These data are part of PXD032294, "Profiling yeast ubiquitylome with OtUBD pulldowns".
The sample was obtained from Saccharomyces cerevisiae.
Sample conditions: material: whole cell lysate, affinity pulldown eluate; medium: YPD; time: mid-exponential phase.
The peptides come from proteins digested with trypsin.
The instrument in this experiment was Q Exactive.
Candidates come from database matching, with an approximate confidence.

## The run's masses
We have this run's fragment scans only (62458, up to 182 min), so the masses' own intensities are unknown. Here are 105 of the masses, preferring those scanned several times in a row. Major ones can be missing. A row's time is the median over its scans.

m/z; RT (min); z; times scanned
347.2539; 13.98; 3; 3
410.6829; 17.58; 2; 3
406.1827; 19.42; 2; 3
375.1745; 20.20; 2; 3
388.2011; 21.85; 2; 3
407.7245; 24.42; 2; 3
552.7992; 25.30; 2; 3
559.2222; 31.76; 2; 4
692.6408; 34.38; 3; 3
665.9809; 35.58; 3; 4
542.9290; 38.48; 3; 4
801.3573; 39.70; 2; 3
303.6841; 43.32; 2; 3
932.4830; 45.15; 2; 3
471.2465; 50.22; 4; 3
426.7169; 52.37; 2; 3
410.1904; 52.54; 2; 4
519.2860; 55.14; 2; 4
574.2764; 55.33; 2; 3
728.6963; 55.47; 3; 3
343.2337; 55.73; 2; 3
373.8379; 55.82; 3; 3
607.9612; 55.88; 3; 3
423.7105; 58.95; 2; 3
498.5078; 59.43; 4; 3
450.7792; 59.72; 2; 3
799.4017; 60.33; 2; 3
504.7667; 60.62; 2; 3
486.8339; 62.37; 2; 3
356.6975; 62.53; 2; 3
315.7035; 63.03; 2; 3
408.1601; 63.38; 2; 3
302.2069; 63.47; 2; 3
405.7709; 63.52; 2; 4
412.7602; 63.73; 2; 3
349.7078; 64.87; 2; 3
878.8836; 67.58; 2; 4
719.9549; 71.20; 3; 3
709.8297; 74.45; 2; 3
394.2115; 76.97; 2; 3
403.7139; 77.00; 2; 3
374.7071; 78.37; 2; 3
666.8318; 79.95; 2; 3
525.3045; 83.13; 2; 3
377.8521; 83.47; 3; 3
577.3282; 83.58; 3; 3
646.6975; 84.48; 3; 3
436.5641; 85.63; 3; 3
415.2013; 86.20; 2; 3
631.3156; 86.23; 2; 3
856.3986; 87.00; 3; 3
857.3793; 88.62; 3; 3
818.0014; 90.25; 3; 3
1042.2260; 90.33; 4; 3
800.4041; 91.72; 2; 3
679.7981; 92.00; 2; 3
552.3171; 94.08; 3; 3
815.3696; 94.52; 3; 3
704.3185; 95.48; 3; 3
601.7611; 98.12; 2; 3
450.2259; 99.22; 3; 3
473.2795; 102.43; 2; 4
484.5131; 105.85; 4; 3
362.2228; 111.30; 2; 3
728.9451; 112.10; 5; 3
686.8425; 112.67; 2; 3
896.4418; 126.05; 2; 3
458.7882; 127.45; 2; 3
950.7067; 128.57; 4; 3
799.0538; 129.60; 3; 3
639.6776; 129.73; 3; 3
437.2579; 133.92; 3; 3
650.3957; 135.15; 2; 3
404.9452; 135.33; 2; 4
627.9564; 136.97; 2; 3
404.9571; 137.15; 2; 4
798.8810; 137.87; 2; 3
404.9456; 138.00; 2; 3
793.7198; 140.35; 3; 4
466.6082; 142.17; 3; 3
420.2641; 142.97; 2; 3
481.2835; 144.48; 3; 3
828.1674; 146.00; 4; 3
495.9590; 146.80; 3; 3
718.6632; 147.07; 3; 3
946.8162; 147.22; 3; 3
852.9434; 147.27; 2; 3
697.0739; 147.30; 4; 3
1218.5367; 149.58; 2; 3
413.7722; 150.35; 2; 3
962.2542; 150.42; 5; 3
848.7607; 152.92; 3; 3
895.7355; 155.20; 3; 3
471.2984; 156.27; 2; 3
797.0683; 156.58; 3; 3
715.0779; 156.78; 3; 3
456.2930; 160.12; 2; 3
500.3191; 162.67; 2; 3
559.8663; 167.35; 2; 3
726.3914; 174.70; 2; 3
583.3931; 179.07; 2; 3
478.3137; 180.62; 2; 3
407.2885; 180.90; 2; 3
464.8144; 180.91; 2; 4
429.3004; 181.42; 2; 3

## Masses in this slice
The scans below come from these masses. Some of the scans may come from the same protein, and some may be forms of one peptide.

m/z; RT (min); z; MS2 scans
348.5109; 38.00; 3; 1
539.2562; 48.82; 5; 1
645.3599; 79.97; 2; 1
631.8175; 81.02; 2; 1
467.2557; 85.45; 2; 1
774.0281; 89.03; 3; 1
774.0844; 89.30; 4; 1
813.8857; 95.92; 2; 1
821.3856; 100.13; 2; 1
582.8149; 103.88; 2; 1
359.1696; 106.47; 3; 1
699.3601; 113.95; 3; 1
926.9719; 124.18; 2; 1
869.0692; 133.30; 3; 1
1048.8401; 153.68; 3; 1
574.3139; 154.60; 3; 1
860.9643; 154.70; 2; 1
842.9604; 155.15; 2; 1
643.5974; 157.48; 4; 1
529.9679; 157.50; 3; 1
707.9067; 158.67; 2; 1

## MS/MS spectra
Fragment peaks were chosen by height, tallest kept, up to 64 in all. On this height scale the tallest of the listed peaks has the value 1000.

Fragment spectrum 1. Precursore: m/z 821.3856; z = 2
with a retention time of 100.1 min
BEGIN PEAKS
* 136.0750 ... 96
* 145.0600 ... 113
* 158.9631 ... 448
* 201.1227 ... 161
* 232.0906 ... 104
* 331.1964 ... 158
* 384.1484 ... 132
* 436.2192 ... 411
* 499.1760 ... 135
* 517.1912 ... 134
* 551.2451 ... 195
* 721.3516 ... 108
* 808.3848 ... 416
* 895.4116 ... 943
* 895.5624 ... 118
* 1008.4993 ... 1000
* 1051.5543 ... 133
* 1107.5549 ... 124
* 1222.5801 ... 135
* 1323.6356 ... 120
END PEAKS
Labelled peaks:
mz,ion
436.2192,y4
551.2451,y5 +D
721.3516,y7 +GI
808.3848,y8 +S
895.4116,y9 +S
1008.4993,y10 +L
1107.5549,y11 +V
1222.5801,y12 +D
1323.6356,y13 +T
145.0600,b2 +SG
232.0906,b3 +S
201.1227,y2-NH3
517.1912,b6-H2O
Best hit: SGSSTDVLSSGIDSMAK - 99%

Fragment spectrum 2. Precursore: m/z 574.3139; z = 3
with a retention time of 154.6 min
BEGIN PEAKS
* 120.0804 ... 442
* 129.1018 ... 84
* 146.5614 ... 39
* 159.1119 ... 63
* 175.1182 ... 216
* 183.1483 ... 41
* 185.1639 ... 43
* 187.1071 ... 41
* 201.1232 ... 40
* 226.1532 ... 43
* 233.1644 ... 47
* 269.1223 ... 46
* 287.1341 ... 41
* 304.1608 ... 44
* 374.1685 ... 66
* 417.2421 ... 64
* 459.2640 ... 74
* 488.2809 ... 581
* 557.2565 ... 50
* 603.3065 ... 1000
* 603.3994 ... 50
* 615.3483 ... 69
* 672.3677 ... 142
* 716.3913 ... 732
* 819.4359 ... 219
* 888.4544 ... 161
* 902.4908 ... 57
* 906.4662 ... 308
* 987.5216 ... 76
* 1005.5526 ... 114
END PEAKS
Labelled peaks:
mz,ion
175.1182,y1 +R
304.1608,y2 +E
417.2421,y3 +I
488.2809,y4 +A
603.3065,y5 +D
716.3913,y6 +I
902.4908,y8 +SV
226.1532,b2 +KP
615.3483,b5 +EFI
672.3677,b6 +G
819.4359,b7 +F
906.4662,b8 +S
287.1341,y2-NH3
888.4544,b8-H2O
987.5216,b9-H2O
159.1119,SV-CO internal
187.1071,SV internal
374.1685,PEF internal
120.0804,Imm-F
Best hit: KPEFIGFSVIDAIER - 99%

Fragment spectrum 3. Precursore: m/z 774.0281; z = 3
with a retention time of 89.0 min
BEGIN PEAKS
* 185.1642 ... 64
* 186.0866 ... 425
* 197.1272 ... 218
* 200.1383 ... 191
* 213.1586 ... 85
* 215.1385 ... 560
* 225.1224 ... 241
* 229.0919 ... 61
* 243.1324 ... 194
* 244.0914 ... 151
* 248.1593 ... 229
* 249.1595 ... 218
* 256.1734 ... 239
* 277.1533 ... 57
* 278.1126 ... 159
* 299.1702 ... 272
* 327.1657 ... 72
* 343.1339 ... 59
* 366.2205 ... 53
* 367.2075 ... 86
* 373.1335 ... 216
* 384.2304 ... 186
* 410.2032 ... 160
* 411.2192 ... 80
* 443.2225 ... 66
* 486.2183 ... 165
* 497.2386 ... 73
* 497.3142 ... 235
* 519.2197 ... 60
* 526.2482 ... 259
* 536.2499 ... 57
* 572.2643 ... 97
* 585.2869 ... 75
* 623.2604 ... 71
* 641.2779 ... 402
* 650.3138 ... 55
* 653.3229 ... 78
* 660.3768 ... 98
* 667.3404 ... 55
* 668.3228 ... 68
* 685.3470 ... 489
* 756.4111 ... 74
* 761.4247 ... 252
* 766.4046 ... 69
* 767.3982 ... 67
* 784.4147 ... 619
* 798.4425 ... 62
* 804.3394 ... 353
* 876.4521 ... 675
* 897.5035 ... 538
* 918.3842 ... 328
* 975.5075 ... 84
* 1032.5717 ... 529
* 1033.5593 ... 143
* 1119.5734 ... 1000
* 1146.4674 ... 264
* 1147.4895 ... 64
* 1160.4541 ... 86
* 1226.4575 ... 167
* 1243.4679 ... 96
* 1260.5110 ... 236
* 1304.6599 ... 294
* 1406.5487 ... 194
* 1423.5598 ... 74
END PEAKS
Labelled peaks:
mz,ion
248.1593,y2 +TK
411.2192,y3 +Y
526.2482,y4 +D
641.2779,y5 +D
804.3394,y6 +Y
918.3842,y7 +N
1146.4674,y9 +NN
1260.5110,y10 +N
1423.5598,y11 +Y
200.1383,b2 +AK
443.2225,b4 +NE
572.2643,b5 +E
685.3470,b6 +I
784.4147,b7 +V
897.5035,b8 +L
623.2604,y5-H2O
1243.4679,y10-NH3
1406.5487,y11-NH3
667.3404,b6-H2O
668.3228,b6-NH3
766.4046,b7-H2O
767.3982,b7-NH3
343.1339,NNN internal
373.1335,NEE internal
486.2183,NEEI internal
Best hit: AKNEEIVLYNNNNYDDYTK - 99%

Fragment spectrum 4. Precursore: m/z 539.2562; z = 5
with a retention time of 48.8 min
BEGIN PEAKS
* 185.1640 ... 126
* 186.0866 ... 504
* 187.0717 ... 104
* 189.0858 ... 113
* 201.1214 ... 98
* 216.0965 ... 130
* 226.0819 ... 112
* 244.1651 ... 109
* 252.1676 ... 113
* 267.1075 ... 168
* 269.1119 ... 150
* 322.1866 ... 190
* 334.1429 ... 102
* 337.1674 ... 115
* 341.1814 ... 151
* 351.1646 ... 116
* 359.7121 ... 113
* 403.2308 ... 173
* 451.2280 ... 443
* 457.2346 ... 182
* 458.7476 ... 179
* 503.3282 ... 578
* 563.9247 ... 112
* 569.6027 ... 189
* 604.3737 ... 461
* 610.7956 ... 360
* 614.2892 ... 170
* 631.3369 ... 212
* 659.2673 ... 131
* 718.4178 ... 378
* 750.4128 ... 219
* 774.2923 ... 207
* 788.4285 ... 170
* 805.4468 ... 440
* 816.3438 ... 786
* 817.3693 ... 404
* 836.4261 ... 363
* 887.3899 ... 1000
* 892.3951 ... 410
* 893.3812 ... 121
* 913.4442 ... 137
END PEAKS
Labelled peaks:
mz,ion
503.3282,y4
252.1676,y4++
604.3737,y5 +T
718.4178,y6 +N
359.7121,y6++
805.4468,y7 +S
403.2308,y7++
610.7956,y11++
569.6027,y15+++
322.1866,b3 +ALH
451.2280,b4 +E
614.2892,b5 +Y
351.1646,b6++ +S
816.3438,b7 +D
887.3899,b8 +A
788.4285,y7-NH3
458.7476,y8-NH3++
187.0717,DA internal
189.0858,TS internal
201.1214,SL internal
216.0965,QS internal
267.1075,HE internal
Best hit: ALHEYSDAVNEDKGDDQSNTSLKR - 99%

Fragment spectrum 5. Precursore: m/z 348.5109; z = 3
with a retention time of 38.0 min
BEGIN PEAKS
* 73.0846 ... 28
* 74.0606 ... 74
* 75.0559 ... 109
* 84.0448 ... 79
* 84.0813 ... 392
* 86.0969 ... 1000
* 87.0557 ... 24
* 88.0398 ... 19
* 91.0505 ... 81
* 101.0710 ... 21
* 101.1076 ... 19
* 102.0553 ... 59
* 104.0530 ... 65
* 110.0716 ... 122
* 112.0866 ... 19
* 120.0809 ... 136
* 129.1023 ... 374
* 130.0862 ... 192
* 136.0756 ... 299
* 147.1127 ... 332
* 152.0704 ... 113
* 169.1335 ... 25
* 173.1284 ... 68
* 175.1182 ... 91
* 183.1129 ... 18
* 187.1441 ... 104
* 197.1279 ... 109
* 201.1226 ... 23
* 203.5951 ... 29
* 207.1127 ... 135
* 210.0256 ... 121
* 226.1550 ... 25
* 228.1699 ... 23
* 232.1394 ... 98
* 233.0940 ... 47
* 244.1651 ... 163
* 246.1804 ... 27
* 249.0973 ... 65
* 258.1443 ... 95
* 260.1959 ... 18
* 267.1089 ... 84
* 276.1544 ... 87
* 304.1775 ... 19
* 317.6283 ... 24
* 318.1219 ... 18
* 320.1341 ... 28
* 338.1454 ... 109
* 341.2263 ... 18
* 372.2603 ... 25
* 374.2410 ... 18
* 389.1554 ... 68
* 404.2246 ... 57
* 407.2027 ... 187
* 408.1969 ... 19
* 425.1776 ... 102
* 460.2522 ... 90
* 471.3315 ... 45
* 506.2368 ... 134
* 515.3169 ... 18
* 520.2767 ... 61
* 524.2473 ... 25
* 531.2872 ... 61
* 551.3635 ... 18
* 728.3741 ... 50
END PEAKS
Labelled peaks:
mz,ion
147.1127,y1 +K
74.0606,y1++
276.1544,y2 +E
407.2027,y3 +M
520.2767,y4 +I
267.1089,b2 +EH
338.1454,b3 +A
425.1776,b4 +S
524.2473,b5 +V
129.1023,y1-H2O
130.0862,y1-NH3
258.1443,y2-H2O
249.0973,b2-H2O
320.1341,b3-H2O
506.2368,b5-H2O
102.0553,a1
84.0448,Imm-E-H2O
84.0813,Imm-K-NH3
86.0969,Imm-L/I
101.1076,Imm-K
104.0530,Imm-M
110.0716,Imm-H
Best hit: EHASVIMEK - 99%

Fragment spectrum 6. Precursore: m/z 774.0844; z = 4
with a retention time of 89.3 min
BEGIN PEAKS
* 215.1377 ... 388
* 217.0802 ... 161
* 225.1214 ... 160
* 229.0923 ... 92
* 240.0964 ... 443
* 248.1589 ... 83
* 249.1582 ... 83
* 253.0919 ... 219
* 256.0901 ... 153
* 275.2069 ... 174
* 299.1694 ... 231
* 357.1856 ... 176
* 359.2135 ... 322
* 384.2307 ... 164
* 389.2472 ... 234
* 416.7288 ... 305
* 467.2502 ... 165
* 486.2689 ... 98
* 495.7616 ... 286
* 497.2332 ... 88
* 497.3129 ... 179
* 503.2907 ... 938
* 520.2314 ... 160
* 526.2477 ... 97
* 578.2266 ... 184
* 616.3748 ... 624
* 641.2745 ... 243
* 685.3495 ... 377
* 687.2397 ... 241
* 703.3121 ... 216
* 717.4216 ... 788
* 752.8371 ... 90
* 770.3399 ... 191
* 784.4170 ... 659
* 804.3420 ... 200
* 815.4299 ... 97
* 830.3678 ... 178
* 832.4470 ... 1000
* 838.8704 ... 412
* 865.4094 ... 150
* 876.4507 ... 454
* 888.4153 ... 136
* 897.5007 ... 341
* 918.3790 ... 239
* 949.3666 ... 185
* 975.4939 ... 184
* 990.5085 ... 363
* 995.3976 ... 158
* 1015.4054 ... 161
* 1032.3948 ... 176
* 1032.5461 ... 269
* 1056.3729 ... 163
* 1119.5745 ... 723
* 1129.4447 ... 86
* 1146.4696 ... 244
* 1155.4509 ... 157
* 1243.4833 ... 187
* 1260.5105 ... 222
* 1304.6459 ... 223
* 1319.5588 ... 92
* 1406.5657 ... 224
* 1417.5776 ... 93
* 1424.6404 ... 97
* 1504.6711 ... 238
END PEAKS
Labelled peaks:
mz,ion
275.2069,y2 +KK
389.2472,y3 +N
503.2907,y4 +N
616.3748,y5 +I
717.4216,y6 +T
359.2135,y6++
832.4470,y7 +D
416.7288,y7++
467.2502,y8++ +T
990.5085,y9 +G
495.7616,y9++
1424.6404,y13
770.3399,y14++ +D
838.8704,y15++ +H
888.4153,y16++ +V
1056.3729,b9
1155.4509,b10 +V
578.2266,b10++
1417.5776,b12 +YV
486.2689,y4-NH3
815.4299,y7-NH3
830.3678,y15-NH3++
215.1377,TI internal
217.0802,TD internal
229.0923,NN internal
253.0919,HD internal
357.1856,NNK internal
Best hit: S[Phospho]TSSNHFTNVYVHDGDFDGTDTINNKK - 40% or STSS[Phospho]NHFTNVYVHDGDFDGTDTINNKK - 25% or STS[Phospho]SNHFTNVYVHDGDFDGTDTINNKK - 20% or ST[Phospho]SSNHFTNVYVHDGDFDGTDTINNKK - 5%
Localization is not certain.

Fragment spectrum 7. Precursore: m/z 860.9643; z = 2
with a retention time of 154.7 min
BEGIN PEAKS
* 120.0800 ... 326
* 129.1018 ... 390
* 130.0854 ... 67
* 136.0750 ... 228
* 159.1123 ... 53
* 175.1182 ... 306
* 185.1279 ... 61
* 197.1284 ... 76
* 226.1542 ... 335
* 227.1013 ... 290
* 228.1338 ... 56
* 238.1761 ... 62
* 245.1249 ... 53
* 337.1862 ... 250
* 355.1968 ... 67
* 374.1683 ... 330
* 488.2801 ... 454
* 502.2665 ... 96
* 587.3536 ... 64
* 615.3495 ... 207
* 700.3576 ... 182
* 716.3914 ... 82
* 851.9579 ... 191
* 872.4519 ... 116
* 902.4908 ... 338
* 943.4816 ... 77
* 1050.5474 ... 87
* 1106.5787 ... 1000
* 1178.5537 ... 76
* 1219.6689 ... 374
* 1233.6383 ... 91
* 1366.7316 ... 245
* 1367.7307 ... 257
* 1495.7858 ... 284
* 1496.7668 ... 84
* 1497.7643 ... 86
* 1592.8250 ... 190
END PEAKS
Same neutral mass as scan 2, at another charge and at about the same time. Recurring here: that scan's b2, b5, y1, y4, y6 and y8.
Labelled peaks:
mz,ion
175.1182,y1 +R
488.2801,y4 +AIE
716.3914,y6 +ID
902.4908,y8 +SV
1106.5787,y10 +GF
1219.6689,y11 +I
1366.7316,y12 +F
1495.7858,y13 +E
1592.8250,y14 +P
226.1542,b2 +KP
355.1968,b3 +E
502.2665,b4 +F
615.3495,b5 +I
1233.6383,b11
337.1862,b3-H2O
587.3536,a5
851.9579,precursor-H2O++
185.1279,AI internal
227.1013,PE internal
374.1683,PEF internal
120.0800,Imm-F
1367.7307,y12 isotope
Best hit: KPEFIGFSVIDAIER - 99%

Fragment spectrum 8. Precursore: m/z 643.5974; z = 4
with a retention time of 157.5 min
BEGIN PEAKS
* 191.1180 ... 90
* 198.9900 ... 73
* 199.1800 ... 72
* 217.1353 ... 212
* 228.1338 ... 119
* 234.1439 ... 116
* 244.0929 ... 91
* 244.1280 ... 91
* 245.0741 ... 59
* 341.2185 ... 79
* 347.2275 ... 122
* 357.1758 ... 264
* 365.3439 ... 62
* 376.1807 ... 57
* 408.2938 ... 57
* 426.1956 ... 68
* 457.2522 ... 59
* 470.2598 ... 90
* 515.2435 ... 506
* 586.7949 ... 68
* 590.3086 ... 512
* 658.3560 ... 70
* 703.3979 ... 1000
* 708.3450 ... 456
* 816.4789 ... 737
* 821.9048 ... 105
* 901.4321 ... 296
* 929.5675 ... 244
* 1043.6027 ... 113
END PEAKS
Labelled peaks:
mz,ion
234.1439,y2 +SK
347.2275,y3 +L
590.3086,y5 +NE
703.3979,y6 +I
816.4789,y7 +L
929.5675,y8 +L
1043.6027,y9 +N
244.1280,b2 +KD
515.2435,b5 +AAE
586.7949,b11++
708.3450,b13++ +EN
821.9048,b15++ +IN
228.1338,NI internal
244.0929,EN internal
245.0741,DE internal
341.2185,INL internal
357.1758,ENI internal
470.2598,LINE internal
658.3560,PFKIGD internal
Best hit: KDAAEPFKIGDENINLLINELSK - 99%

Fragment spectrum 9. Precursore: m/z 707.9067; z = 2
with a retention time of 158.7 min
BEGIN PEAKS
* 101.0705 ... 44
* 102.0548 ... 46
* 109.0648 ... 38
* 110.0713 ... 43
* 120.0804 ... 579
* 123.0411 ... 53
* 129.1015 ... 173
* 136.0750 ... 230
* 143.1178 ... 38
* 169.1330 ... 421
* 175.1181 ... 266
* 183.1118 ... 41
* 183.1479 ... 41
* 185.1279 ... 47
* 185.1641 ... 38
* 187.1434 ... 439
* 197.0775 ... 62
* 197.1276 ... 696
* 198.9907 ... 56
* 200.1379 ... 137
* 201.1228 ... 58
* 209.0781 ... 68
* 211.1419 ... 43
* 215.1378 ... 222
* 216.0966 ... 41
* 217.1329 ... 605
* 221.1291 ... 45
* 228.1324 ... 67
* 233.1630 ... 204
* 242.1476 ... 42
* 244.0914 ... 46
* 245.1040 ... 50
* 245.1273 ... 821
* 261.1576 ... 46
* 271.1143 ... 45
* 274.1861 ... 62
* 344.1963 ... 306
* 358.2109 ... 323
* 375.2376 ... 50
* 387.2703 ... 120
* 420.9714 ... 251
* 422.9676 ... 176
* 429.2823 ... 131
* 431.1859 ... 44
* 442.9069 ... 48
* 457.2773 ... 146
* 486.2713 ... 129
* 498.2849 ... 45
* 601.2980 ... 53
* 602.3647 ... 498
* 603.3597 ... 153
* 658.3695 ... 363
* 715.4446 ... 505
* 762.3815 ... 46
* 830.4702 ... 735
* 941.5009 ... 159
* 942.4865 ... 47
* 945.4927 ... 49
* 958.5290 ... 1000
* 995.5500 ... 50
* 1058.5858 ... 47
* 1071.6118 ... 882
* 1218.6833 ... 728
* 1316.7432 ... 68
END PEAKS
Labelled peaks:
mz,ion
175.1181,y1 +R
274.1861,y2 +V
387.2703,y3 +L
602.3647,y5 +SQ
715.4446,y6 +I
830.4702,y7 +D
958.5290,y8 +Q
1071.6118,y9 +L
1218.6833,y10 +F
658.3695,y11++ +P
197.1276,b2 +VP
344.1963,b3 +F
457.2773,b4 +L
941.5009,y8-NH3
169.1330,a2
429.2823,a4
183.1118,IS-H2O internal
201.1228,IS internal
216.0966,SQ internal
217.1329,PF-CO internal
233.1630,FL-CO internal
242.1476,LQ internal
244.0914,QD internal
245.1273,PF internal
261.1576,FL internal
358.2109,PFL internal
486.2713,PFLQ internal
601.2980,PFLQD internal
101.0705,Imm-Q
120.0804,Imm-F
Best hit: VPFLQDISQLVR - 99%

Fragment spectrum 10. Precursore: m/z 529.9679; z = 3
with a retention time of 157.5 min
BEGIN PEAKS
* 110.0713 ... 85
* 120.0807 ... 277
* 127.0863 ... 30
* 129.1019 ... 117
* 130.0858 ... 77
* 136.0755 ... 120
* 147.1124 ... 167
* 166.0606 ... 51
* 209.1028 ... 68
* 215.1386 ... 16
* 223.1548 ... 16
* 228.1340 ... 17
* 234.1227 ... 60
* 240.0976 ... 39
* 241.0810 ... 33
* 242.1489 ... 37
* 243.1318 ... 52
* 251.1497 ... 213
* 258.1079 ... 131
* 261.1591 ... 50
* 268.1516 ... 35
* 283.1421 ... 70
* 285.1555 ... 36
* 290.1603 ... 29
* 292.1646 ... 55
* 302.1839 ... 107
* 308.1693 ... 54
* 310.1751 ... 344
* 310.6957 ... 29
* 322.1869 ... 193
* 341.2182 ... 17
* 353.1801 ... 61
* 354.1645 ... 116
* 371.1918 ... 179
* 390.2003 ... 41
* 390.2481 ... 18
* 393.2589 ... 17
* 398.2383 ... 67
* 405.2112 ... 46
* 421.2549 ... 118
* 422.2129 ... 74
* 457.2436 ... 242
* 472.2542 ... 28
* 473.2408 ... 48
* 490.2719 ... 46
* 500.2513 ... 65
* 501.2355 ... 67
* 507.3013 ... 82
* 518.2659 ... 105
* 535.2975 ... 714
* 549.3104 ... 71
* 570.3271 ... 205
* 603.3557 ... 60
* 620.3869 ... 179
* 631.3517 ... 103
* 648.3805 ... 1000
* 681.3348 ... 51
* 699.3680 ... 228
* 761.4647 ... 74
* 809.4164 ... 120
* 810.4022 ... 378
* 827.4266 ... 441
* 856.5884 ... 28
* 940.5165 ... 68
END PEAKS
Labelled peaks:
mz,ion
147.1124,y1 +K
310.1751,y2 +Y
457.2436,y3 +F
570.3271,y4 +L
699.3680,y5 +E
827.4266,y6 +Q
940.5165,y7 +L
251.1497,b2 +IH
322.1869,b3 +A
421.2549,b4 +V
535.2975,b5 +N
268.1516,b5++
648.3805,b6 +L
761.4647,b7 +L
129.1019,y1-H2O
130.0858,y1-NH3
292.1646,y2-H2O
809.4164,y6-H2O
810.4022,y6-NH3
405.2112,y6-H2O++
518.2659,b5-NH3
631.3517,b6-NH3
223.1548,a2
393.2589,a4
507.3013,a5
620.3869,a6
209.1028,HA internal
215.1386,EL-CO internal
228.1340,NL internal
240.0976,QE-H2O internal
242.1489,LQ internal
243.1318,EL internal
258.1079,QE internal
261.1591,LF internal
285.1555,AVN internal
308.1693,HAV internal
341.2182,NLL internal
353.1801,LQE-H2O internal
371.1918,LQE internal
390.2003,ELF internal
398.2383,AVNL internal
422.2129,HAVN internal
110.0713,Imm-H
120.0807,Imm-F
136.0755,Imm-Y
Best hit: IHAVNLLQELFYK - 99%

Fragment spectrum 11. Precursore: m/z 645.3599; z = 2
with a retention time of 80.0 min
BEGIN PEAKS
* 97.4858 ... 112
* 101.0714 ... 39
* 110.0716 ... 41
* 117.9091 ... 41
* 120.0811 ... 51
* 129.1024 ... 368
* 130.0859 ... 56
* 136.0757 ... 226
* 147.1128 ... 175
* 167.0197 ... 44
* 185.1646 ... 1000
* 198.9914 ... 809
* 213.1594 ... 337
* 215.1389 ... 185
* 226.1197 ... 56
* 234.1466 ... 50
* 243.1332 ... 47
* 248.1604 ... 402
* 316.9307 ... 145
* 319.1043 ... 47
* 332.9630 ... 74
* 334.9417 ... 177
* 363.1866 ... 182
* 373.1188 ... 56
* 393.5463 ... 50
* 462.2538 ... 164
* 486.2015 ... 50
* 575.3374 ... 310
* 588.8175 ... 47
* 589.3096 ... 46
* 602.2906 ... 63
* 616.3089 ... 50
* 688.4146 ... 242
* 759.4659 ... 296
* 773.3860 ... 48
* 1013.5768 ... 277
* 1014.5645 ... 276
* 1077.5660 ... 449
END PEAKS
Labelled peaks:
mz,ion
147.1128,y1 +K
248.1604,y2 +T
363.1866,y3 +D
462.2538,y4 +V
575.3374,y5 +L
688.4146,y6 +I
759.4659,y7 +A
1077.5660,y10 +GNM[Oxidation]
588.8175,y11++ +V
213.1594,b2 +IV
602.2906,b6
129.1024,y1-H2O
130.0859,y1-NH3
185.1646,a2
319.1043,GNM[Oxidation] internal
Best hit: IVGNM[Oxidation]AILVDTK - 99%

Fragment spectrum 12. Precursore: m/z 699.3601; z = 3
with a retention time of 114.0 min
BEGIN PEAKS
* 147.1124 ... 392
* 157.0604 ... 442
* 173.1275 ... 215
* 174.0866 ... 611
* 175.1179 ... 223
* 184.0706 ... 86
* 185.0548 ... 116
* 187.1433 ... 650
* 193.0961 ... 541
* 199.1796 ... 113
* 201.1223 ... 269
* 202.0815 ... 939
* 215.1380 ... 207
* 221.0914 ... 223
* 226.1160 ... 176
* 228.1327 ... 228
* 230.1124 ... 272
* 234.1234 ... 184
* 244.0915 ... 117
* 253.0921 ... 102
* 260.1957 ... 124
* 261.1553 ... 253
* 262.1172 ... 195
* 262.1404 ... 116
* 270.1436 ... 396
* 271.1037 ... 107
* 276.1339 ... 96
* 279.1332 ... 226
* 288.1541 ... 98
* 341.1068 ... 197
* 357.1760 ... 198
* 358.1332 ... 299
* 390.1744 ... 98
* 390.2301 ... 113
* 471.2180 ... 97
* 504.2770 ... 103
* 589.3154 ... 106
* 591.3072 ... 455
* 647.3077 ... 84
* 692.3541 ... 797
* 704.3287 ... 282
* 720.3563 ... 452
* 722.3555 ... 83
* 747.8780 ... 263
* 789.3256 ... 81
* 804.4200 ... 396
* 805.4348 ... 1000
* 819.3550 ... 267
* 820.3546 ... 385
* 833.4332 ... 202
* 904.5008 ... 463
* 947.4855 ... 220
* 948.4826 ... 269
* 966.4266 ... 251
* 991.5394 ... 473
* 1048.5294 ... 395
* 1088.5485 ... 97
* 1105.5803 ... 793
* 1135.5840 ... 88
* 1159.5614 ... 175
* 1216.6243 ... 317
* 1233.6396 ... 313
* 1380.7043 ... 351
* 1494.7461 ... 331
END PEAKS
Labelled peaks:
mz,ion
147.1124,y1 +K
262.1404,y2 +D
390.2301,y3 +K
504.2770,y4 +N
591.3072,y5 +S
692.3541,y6 +T
805.4348,y7 +L
904.5008,y8 +V
991.5394,y9 +S
1105.5803,y10 +N
1233.6396,y11 +Q
1380.7043,y12 +F
1494.7461,y13 +N
747.8780,y13++
804.4200,y14++ +L
202.0815,b2 +NS
1088.5485,y10-NH3
184.0706,b2-H2O
185.0548,b2-NH3
271.1037,b3-H2O
358.1332,b4-H2O
471.2180,b5-H2O
174.0866,a2
1048.5294,precursor++
173.1275,SL-CO internal
187.1433,LT-CO internal
201.1223,SL internal
215.1380,LT internal
228.1327,LN internal
234.1234,NF-CO internal
262.1172,NF internal
270.1436,SSL-H2O internal
276.1339,FQ internal
288.1541,SSL internal
390.1744,NFQ internal
Best hit: NSSSLLNFQNSVLTSNKDK - 99%

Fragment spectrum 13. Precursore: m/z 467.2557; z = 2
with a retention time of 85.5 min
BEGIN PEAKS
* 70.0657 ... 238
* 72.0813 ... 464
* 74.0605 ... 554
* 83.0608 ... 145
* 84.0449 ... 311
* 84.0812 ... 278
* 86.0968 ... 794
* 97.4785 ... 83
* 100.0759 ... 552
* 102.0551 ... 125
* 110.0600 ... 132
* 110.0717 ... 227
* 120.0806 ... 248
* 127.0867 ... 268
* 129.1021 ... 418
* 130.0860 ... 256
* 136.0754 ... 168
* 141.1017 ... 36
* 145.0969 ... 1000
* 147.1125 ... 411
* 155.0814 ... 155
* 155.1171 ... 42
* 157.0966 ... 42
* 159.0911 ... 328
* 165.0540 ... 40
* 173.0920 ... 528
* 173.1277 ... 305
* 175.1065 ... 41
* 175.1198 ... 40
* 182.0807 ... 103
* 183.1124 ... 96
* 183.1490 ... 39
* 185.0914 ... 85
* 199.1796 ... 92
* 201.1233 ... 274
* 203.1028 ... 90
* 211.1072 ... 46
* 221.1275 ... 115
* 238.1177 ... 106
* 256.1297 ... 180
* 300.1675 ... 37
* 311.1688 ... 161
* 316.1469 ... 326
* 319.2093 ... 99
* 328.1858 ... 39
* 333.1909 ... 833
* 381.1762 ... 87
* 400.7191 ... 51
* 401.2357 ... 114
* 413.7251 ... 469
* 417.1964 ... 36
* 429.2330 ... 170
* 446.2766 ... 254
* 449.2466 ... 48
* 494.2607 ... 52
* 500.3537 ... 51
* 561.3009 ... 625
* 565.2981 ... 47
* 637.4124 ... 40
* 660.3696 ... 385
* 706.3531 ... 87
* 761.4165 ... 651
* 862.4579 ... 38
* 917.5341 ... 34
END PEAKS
Labelled peaks:
mz,ion
147.1125,y1 +K
333.1909,y2 +W
446.2766,y3 +I
561.3009,y4 +D
660.3696,y5 +V
761.4165,y6 +T
862.4579,y7 +T
173.0920,b2 +AT
129.1021,y1-H2O
130.0860,y1-NH3
155.0814,b2-H2O
256.1297,b3-H2O
145.0969,a2
173.1277,TV-CO internal
175.1065,TT-CO internal
183.1124,TV-H2O internal
185.0914,TT-H2O internal
201.1233,TV internal
203.1028,TT internal
300.1675,IW internal
316.1469,TVD internal
328.1858,VDI internal
417.1964,TTVD internal
429.2330,TVDI internal
72.0813,Imm-V
74.0605,Imm-T
84.0812,Imm-K-NH3
86.0968,Imm-L/I
159.0911,Imm-W
Best hit: ATTVDIWK - 99%

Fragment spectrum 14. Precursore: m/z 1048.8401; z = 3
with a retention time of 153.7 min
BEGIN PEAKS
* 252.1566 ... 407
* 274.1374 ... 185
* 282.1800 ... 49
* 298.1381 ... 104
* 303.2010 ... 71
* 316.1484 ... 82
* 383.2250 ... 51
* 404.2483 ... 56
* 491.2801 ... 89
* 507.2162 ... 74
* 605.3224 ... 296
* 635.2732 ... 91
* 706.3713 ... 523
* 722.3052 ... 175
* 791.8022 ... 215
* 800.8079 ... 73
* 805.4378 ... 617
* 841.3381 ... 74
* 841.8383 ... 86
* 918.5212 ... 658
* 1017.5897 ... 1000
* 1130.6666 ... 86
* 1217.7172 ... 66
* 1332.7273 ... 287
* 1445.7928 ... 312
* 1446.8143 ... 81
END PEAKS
Labelled peaks:
mz,ion
303.2010,y3 +GVK
404.2483,y4 +T
491.2801,y5 +S
605.3224,y6 +N
706.3713,y7 +T
805.4378,y8 +V
918.5212,y9 +I
1017.5897,y10 +V
1130.6666,y11 +I
1217.7172,y12 +S
1332.7273,y13 +D
507.2162,b5
635.2732,b6 +Q
722.3052,b7 +S
298.1381,LDS-H2O internal
316.1484,LDS internal
Best hit: FTGSNQSN[Deamidated]GSM[Oxidation]QDQTVLDSIVIVTNSTGVK - 75% or FTGSNQSNGSM[Oxidation]QDQTVLDSIVIVTNSTGVK isolated at M+1 - 5%
The 1 Da shift has two readings: isotope or deamidation.

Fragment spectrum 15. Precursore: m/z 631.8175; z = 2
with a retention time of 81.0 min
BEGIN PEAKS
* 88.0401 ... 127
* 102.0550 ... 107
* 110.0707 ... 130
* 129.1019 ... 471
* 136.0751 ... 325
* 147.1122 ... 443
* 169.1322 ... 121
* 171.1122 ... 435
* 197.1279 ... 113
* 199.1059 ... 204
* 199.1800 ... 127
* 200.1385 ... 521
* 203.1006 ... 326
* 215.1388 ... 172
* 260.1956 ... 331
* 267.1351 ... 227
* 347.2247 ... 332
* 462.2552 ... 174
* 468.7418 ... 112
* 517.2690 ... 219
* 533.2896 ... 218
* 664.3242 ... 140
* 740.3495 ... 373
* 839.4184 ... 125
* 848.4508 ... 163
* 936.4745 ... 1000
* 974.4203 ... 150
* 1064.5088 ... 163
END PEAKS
Labelled peaks:
mz,ion
147.1122,y1 +K
260.1956,y2 +I
347.2247,y3 +S
462.2552,y4 +N[Deamidated]
533.2896,y5 +A
664.3242,y6 +M
848.4508,y8 +AL
1064.5088,y10 +TD
199.1059,b2 +TP
129.1019,y1-H2O
171.1122,a2
88.0401,Imm-D
Best hit: TPTDALMAN[Deamidated]SIK - 99%

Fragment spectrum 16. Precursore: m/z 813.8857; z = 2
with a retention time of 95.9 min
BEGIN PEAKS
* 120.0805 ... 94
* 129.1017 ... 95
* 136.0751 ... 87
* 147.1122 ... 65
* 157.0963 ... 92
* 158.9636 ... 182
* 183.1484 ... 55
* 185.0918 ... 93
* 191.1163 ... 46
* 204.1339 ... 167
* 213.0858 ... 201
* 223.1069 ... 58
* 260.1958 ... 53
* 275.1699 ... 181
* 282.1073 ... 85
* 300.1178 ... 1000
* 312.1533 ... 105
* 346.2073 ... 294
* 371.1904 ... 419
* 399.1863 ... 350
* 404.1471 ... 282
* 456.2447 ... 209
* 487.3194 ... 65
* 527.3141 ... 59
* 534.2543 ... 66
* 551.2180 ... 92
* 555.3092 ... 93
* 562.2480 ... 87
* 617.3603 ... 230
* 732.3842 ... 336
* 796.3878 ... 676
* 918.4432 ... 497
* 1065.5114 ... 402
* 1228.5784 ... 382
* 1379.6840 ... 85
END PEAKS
Labelled peaks:
mz,ion
147.1122,y1 +K
204.1339,y2 +G
275.1699,y3 +A
346.2073,y4 +A
617.3603,y7 +GTI
732.3842,y8 +N[Deamidated]
918.4432,y10 +GE
1065.5114,y11 +F
1228.5784,y12 +Y
185.0918,b2 +SP
300.1178,b3 +D
399.1863,b4 +V
562.2480,b5 +Y
129.1017,y1-H2O
282.1073,b3-H2O
157.0963,a2
371.1904,a4
534.2543,a5
213.0858,PD internal
312.1533,PDV internal
120.0805,Imm-F
136.0751,Imm-Y
Best hit: SPDVYFGEN[Deamidated]GTIAAGK - 99%

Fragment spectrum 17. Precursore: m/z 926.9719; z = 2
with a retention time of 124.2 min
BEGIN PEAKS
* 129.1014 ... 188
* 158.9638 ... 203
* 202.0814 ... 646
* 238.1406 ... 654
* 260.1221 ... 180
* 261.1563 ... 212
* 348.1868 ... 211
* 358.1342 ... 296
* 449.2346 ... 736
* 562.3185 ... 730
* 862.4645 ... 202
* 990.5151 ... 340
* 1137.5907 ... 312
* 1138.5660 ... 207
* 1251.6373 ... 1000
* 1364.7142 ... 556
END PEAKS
Relative to scan 12, the neutral mass is about 243.13 Da lighter. The peaks in common include that scan's b2. Moved by the same mass: that scan's y5 to 348.1868 (y3 here), y6 to 449.2346 (y4 here), y7 to 562.3185 (y5 here), y10 to 862.4645 (y8 here), y11 to 990.5151 (y9 here).
Labelled peaks:
mz,ion
261.1563,y2 +NK
348.1868,y3 +S
449.2346,y4 +T
562.3185,y5 +L
862.4645,y8 +NSV
990.5151,y9 +Q
1137.5907,y10 +F
1251.6373,y11 +N
1364.7142,y12 +L
202.0814,b2 +NS
129.1014,y1-H2O
358.1342,b4-H2O
Best hit: NSSSLLNFQNSVLTSNK - 99%

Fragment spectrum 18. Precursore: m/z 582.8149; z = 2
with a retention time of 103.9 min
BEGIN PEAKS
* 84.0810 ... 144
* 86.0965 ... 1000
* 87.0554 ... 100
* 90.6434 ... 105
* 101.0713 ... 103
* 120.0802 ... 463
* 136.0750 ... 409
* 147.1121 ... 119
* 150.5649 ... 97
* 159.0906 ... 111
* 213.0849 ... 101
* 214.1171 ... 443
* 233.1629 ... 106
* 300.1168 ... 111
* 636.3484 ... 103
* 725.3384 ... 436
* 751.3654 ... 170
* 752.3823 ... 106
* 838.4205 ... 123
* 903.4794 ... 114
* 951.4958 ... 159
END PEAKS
Labelled peaks:
mz,ion
147.1121,y1 +K
725.3384,y7
838.4205,y8 +L
951.4958,y9 +L
214.1171,b2 +VN
84.0810,Imm-K-NH3
86.0965,Imm-L/I
87.0554,Imm-N
120.0802,Imm-F
Best hit: VNLLN[Deamidated]AFASSK - 70%

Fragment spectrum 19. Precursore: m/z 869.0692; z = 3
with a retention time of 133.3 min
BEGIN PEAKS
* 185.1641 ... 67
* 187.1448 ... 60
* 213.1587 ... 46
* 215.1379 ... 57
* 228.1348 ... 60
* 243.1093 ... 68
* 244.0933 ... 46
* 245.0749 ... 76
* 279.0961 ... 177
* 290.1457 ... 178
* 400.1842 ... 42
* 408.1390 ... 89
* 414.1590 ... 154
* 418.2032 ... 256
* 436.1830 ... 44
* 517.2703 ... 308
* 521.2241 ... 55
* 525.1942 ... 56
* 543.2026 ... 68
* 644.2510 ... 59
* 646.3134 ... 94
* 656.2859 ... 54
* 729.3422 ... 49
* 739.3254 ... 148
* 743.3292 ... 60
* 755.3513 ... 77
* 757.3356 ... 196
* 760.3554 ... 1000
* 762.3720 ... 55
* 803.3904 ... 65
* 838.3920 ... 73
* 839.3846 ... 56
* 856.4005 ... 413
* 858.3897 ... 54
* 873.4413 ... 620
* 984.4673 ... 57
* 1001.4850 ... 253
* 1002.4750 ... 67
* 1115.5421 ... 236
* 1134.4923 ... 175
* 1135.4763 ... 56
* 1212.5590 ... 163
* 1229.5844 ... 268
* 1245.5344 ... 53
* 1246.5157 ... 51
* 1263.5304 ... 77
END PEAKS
Labelled peaks:
mz,ion
290.1457,y2 +DR
418.2032,y3 +Q
517.2703,y4 +V
646.3134,y5 +E
760.3554,y6 +N
873.4413,y7 +I
1115.5421,y9 +NQ
1229.5844,y10 +N
400.1842,b4
644.2510,b6 +DE
757.3356,b7 +L
856.4005,b8 +V
1134.4923,b10 +YD
1263.5304,b11 +E
743.3292,y6-NH3
984.4673,y8-NH3
1212.5590,y10-NH3
739.3254,b7-H2O
838.3920,b8-H2O
839.3846,b8-NH3
1245.5344,b11-H2O
1246.5157,b11-NH3
729.3422,a7
185.1641,LV-CO internal
213.1587,LV internal
228.1348,LN internal
243.1093,NQ internal
244.0933,NE internal
245.0749,DE internal
279.0961,YD internal
408.1390,YDE internal
414.1590,PSND internal
521.2241,YDEL internal
543.2026,PSNDE internal
656.2859,PSNDEL internal
Best hit: TPSNDELVYDELNNQINEVQDR - 99%

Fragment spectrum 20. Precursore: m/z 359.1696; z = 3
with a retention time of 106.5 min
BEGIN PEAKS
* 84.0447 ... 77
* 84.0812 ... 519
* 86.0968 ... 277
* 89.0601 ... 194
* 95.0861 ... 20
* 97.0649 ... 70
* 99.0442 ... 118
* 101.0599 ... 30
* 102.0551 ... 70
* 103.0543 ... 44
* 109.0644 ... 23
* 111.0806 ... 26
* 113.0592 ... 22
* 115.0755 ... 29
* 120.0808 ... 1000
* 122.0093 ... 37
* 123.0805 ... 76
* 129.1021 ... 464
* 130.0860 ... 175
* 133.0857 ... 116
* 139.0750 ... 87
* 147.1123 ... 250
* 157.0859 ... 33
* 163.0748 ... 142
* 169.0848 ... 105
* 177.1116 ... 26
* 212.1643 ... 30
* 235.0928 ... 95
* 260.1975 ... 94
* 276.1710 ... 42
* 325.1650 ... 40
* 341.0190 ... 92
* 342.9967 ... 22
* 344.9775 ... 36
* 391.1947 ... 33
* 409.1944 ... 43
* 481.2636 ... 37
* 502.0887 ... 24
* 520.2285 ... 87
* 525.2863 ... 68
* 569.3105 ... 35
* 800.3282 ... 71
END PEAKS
Labelled peaks:
mz,ion
147.1123,y1 +K
260.1975,y2 +I
409.1944,y3 +C[Methylthio]
800.3282,y6 +FDE
276.1710,b2 +FK
129.1021,y1-H2O
130.0860,y1-NH3
520.2285,y4-H2O
391.1947,KFD internal
84.0447,Imm-E-H2O
84.0812,Imm-K-NH3
86.0968,Imm-L/I
102.0551,Imm-E
120.0808,Imm-F
Best hit: FKFDEC[Methylthio]IK - 80%

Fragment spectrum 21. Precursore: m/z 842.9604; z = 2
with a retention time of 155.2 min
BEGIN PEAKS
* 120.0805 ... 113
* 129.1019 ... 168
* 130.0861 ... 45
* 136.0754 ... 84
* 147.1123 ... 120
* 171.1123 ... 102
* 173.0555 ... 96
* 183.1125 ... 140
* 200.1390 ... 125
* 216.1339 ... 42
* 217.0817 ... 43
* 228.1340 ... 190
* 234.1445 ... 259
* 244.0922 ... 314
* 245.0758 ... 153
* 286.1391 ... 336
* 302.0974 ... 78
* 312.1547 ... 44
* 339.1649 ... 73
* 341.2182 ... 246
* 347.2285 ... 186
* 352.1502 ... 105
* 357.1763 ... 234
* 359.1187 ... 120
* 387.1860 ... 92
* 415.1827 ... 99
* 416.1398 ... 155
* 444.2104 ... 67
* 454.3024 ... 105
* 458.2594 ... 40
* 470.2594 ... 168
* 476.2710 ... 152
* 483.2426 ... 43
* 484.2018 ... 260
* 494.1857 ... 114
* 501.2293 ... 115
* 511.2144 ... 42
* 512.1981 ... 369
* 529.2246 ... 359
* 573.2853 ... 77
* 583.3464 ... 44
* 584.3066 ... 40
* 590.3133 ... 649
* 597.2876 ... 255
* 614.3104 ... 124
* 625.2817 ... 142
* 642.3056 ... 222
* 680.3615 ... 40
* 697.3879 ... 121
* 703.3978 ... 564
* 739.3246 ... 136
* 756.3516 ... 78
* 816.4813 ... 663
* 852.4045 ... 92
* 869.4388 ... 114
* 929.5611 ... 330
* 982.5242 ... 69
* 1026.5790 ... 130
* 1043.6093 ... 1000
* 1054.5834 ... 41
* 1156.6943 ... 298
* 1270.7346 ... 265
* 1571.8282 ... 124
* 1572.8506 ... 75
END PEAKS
Relative to scan 8, the neutral mass is about 886.45 Da lighter. The peaks in common include scan 8's y2, y3, y5, y6, y7, y8 and y9.
Labelled peaks:
mz,ion
147.1123,y1 +K
234.1445,y2 +S
347.2285,y3 +L
476.2710,y4 +E
590.3133,y5 +N
703.3978,y6 +I
816.4813,y7 +L
929.5611,y8 +L
1043.6093,y9 +N
1156.6943,y10 +I
1270.7346,y11 +N
1571.8282,y14 +GDE
171.1123,b2 +IG
286.1391,b3 +D
415.1827,b4 +E
529.2246,b5 +N
642.3056,b6 +I
756.3516,b7 +N
869.4388,b8 +L
982.5242,b9 +L
129.1019,y1-H2O
130.0861,y1-NH3
216.1339,y2-H2O
458.2594,y4-H2O
573.2853,y5-NH3
1026.5790,y9-NH3
511.2144,b5-H2O
512.1981,b5-NH3
625.2817,b6-NH3
739.3246,b7-NH3
852.4045,b8-NH3
387.1860,a4
501.2293,a5
614.3104,a6
173.0555,GD internal
200.1390,NI-CO internal
217.0817,DE-CO internal
228.1340,NI internal
244.0922,EN internal
245.0758,DE internal
302.0974,GDE internal
339.1649,ENI-H2O internal
341.2182,INL internal
357.1763,ENI internal
359.1187,DEN internal
416.1398,GDEN internal
444.2104,NELS internal
454.3024,INLL internal
470.2594,LINE internal
Best hit: IGDENINLLINELSK - 99%

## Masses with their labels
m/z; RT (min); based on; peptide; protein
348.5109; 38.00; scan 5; EHASVIMEK; GCN1
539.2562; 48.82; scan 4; ALHEYSDAVNEDKGDDQSNTSLKR; SND1
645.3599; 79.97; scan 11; IVGNM[Oxidation]AILVDTK; GCN1
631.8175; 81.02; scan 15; TPTDALMAN[Deamidated]SIK; SND1
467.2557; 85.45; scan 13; ATTVDIWK; GCN1
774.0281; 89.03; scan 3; AKNEEIVLYNNNNYDDYTK; SND1
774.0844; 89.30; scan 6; S[Phospho]TSSNHFTNVYVHDGDFDGTDTINNKK (site uncertain); SND1
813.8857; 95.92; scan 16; SPDVYFGEN[Deamidated]GTIAAGK; GCN1
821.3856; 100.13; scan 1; SGSSTDVLSSGIDSMAK; SND1
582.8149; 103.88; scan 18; VNLLN[Deamidated]AFASSK (uncertain); GCN1, if the peptide is right
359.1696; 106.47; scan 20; FKFDEC[Methylthio]IK (uncertain); GCN1, if the peptide is right
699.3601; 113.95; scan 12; NSSSLLNFQNSVLTSNKDK; SND1
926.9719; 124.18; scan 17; NSSSLLNFQNSVLTSNK; SND1
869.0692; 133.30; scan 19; TPSNDELVYDELNNQINEVQDR; SND1
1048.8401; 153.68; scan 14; FTGSNQSN[Deamidated]GSM[Oxidation]QDQTVLDSIVIVTNSTGVK (uncertain); SND1, if the peptide is right
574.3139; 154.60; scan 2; KPEFIGFSVIDAIER; GCN1
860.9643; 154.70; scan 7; KPEFIGFSVIDAIER; GCN1
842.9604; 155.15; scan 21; IGDENINLLINELSK; GCN1
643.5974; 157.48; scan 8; KDAAEPFKIGDENINLLINELSK; GCN1
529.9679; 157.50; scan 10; IHAVNLLQELFYK; GCN1
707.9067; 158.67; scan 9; VPFLQDISQLVR; GCN1

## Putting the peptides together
- Scans 1, 3, 4, 6, 12, 15, 17 and 19: 8 peptides of SRP-independent targeting protein 1 (SND1, Q04007). These scans cover residues 284-326, 410-450, 513-529, 573-599 and 740-751 of its 877 residues. Scan 14 may belong here too.
- Scans 2, 5, 7, 8, 9, 10, 11, 13, 16 and 21: 9 peptides of eIF-2-alpha kinase activator GCN1 (GCN1, P33892). These scans cover residues 27-38, 568-595, 669-677, 1588-1599, 1847-1854, 2465-2480 and 2495-2517 of its 2672 residues. Scans 18 and 20 may belong here too.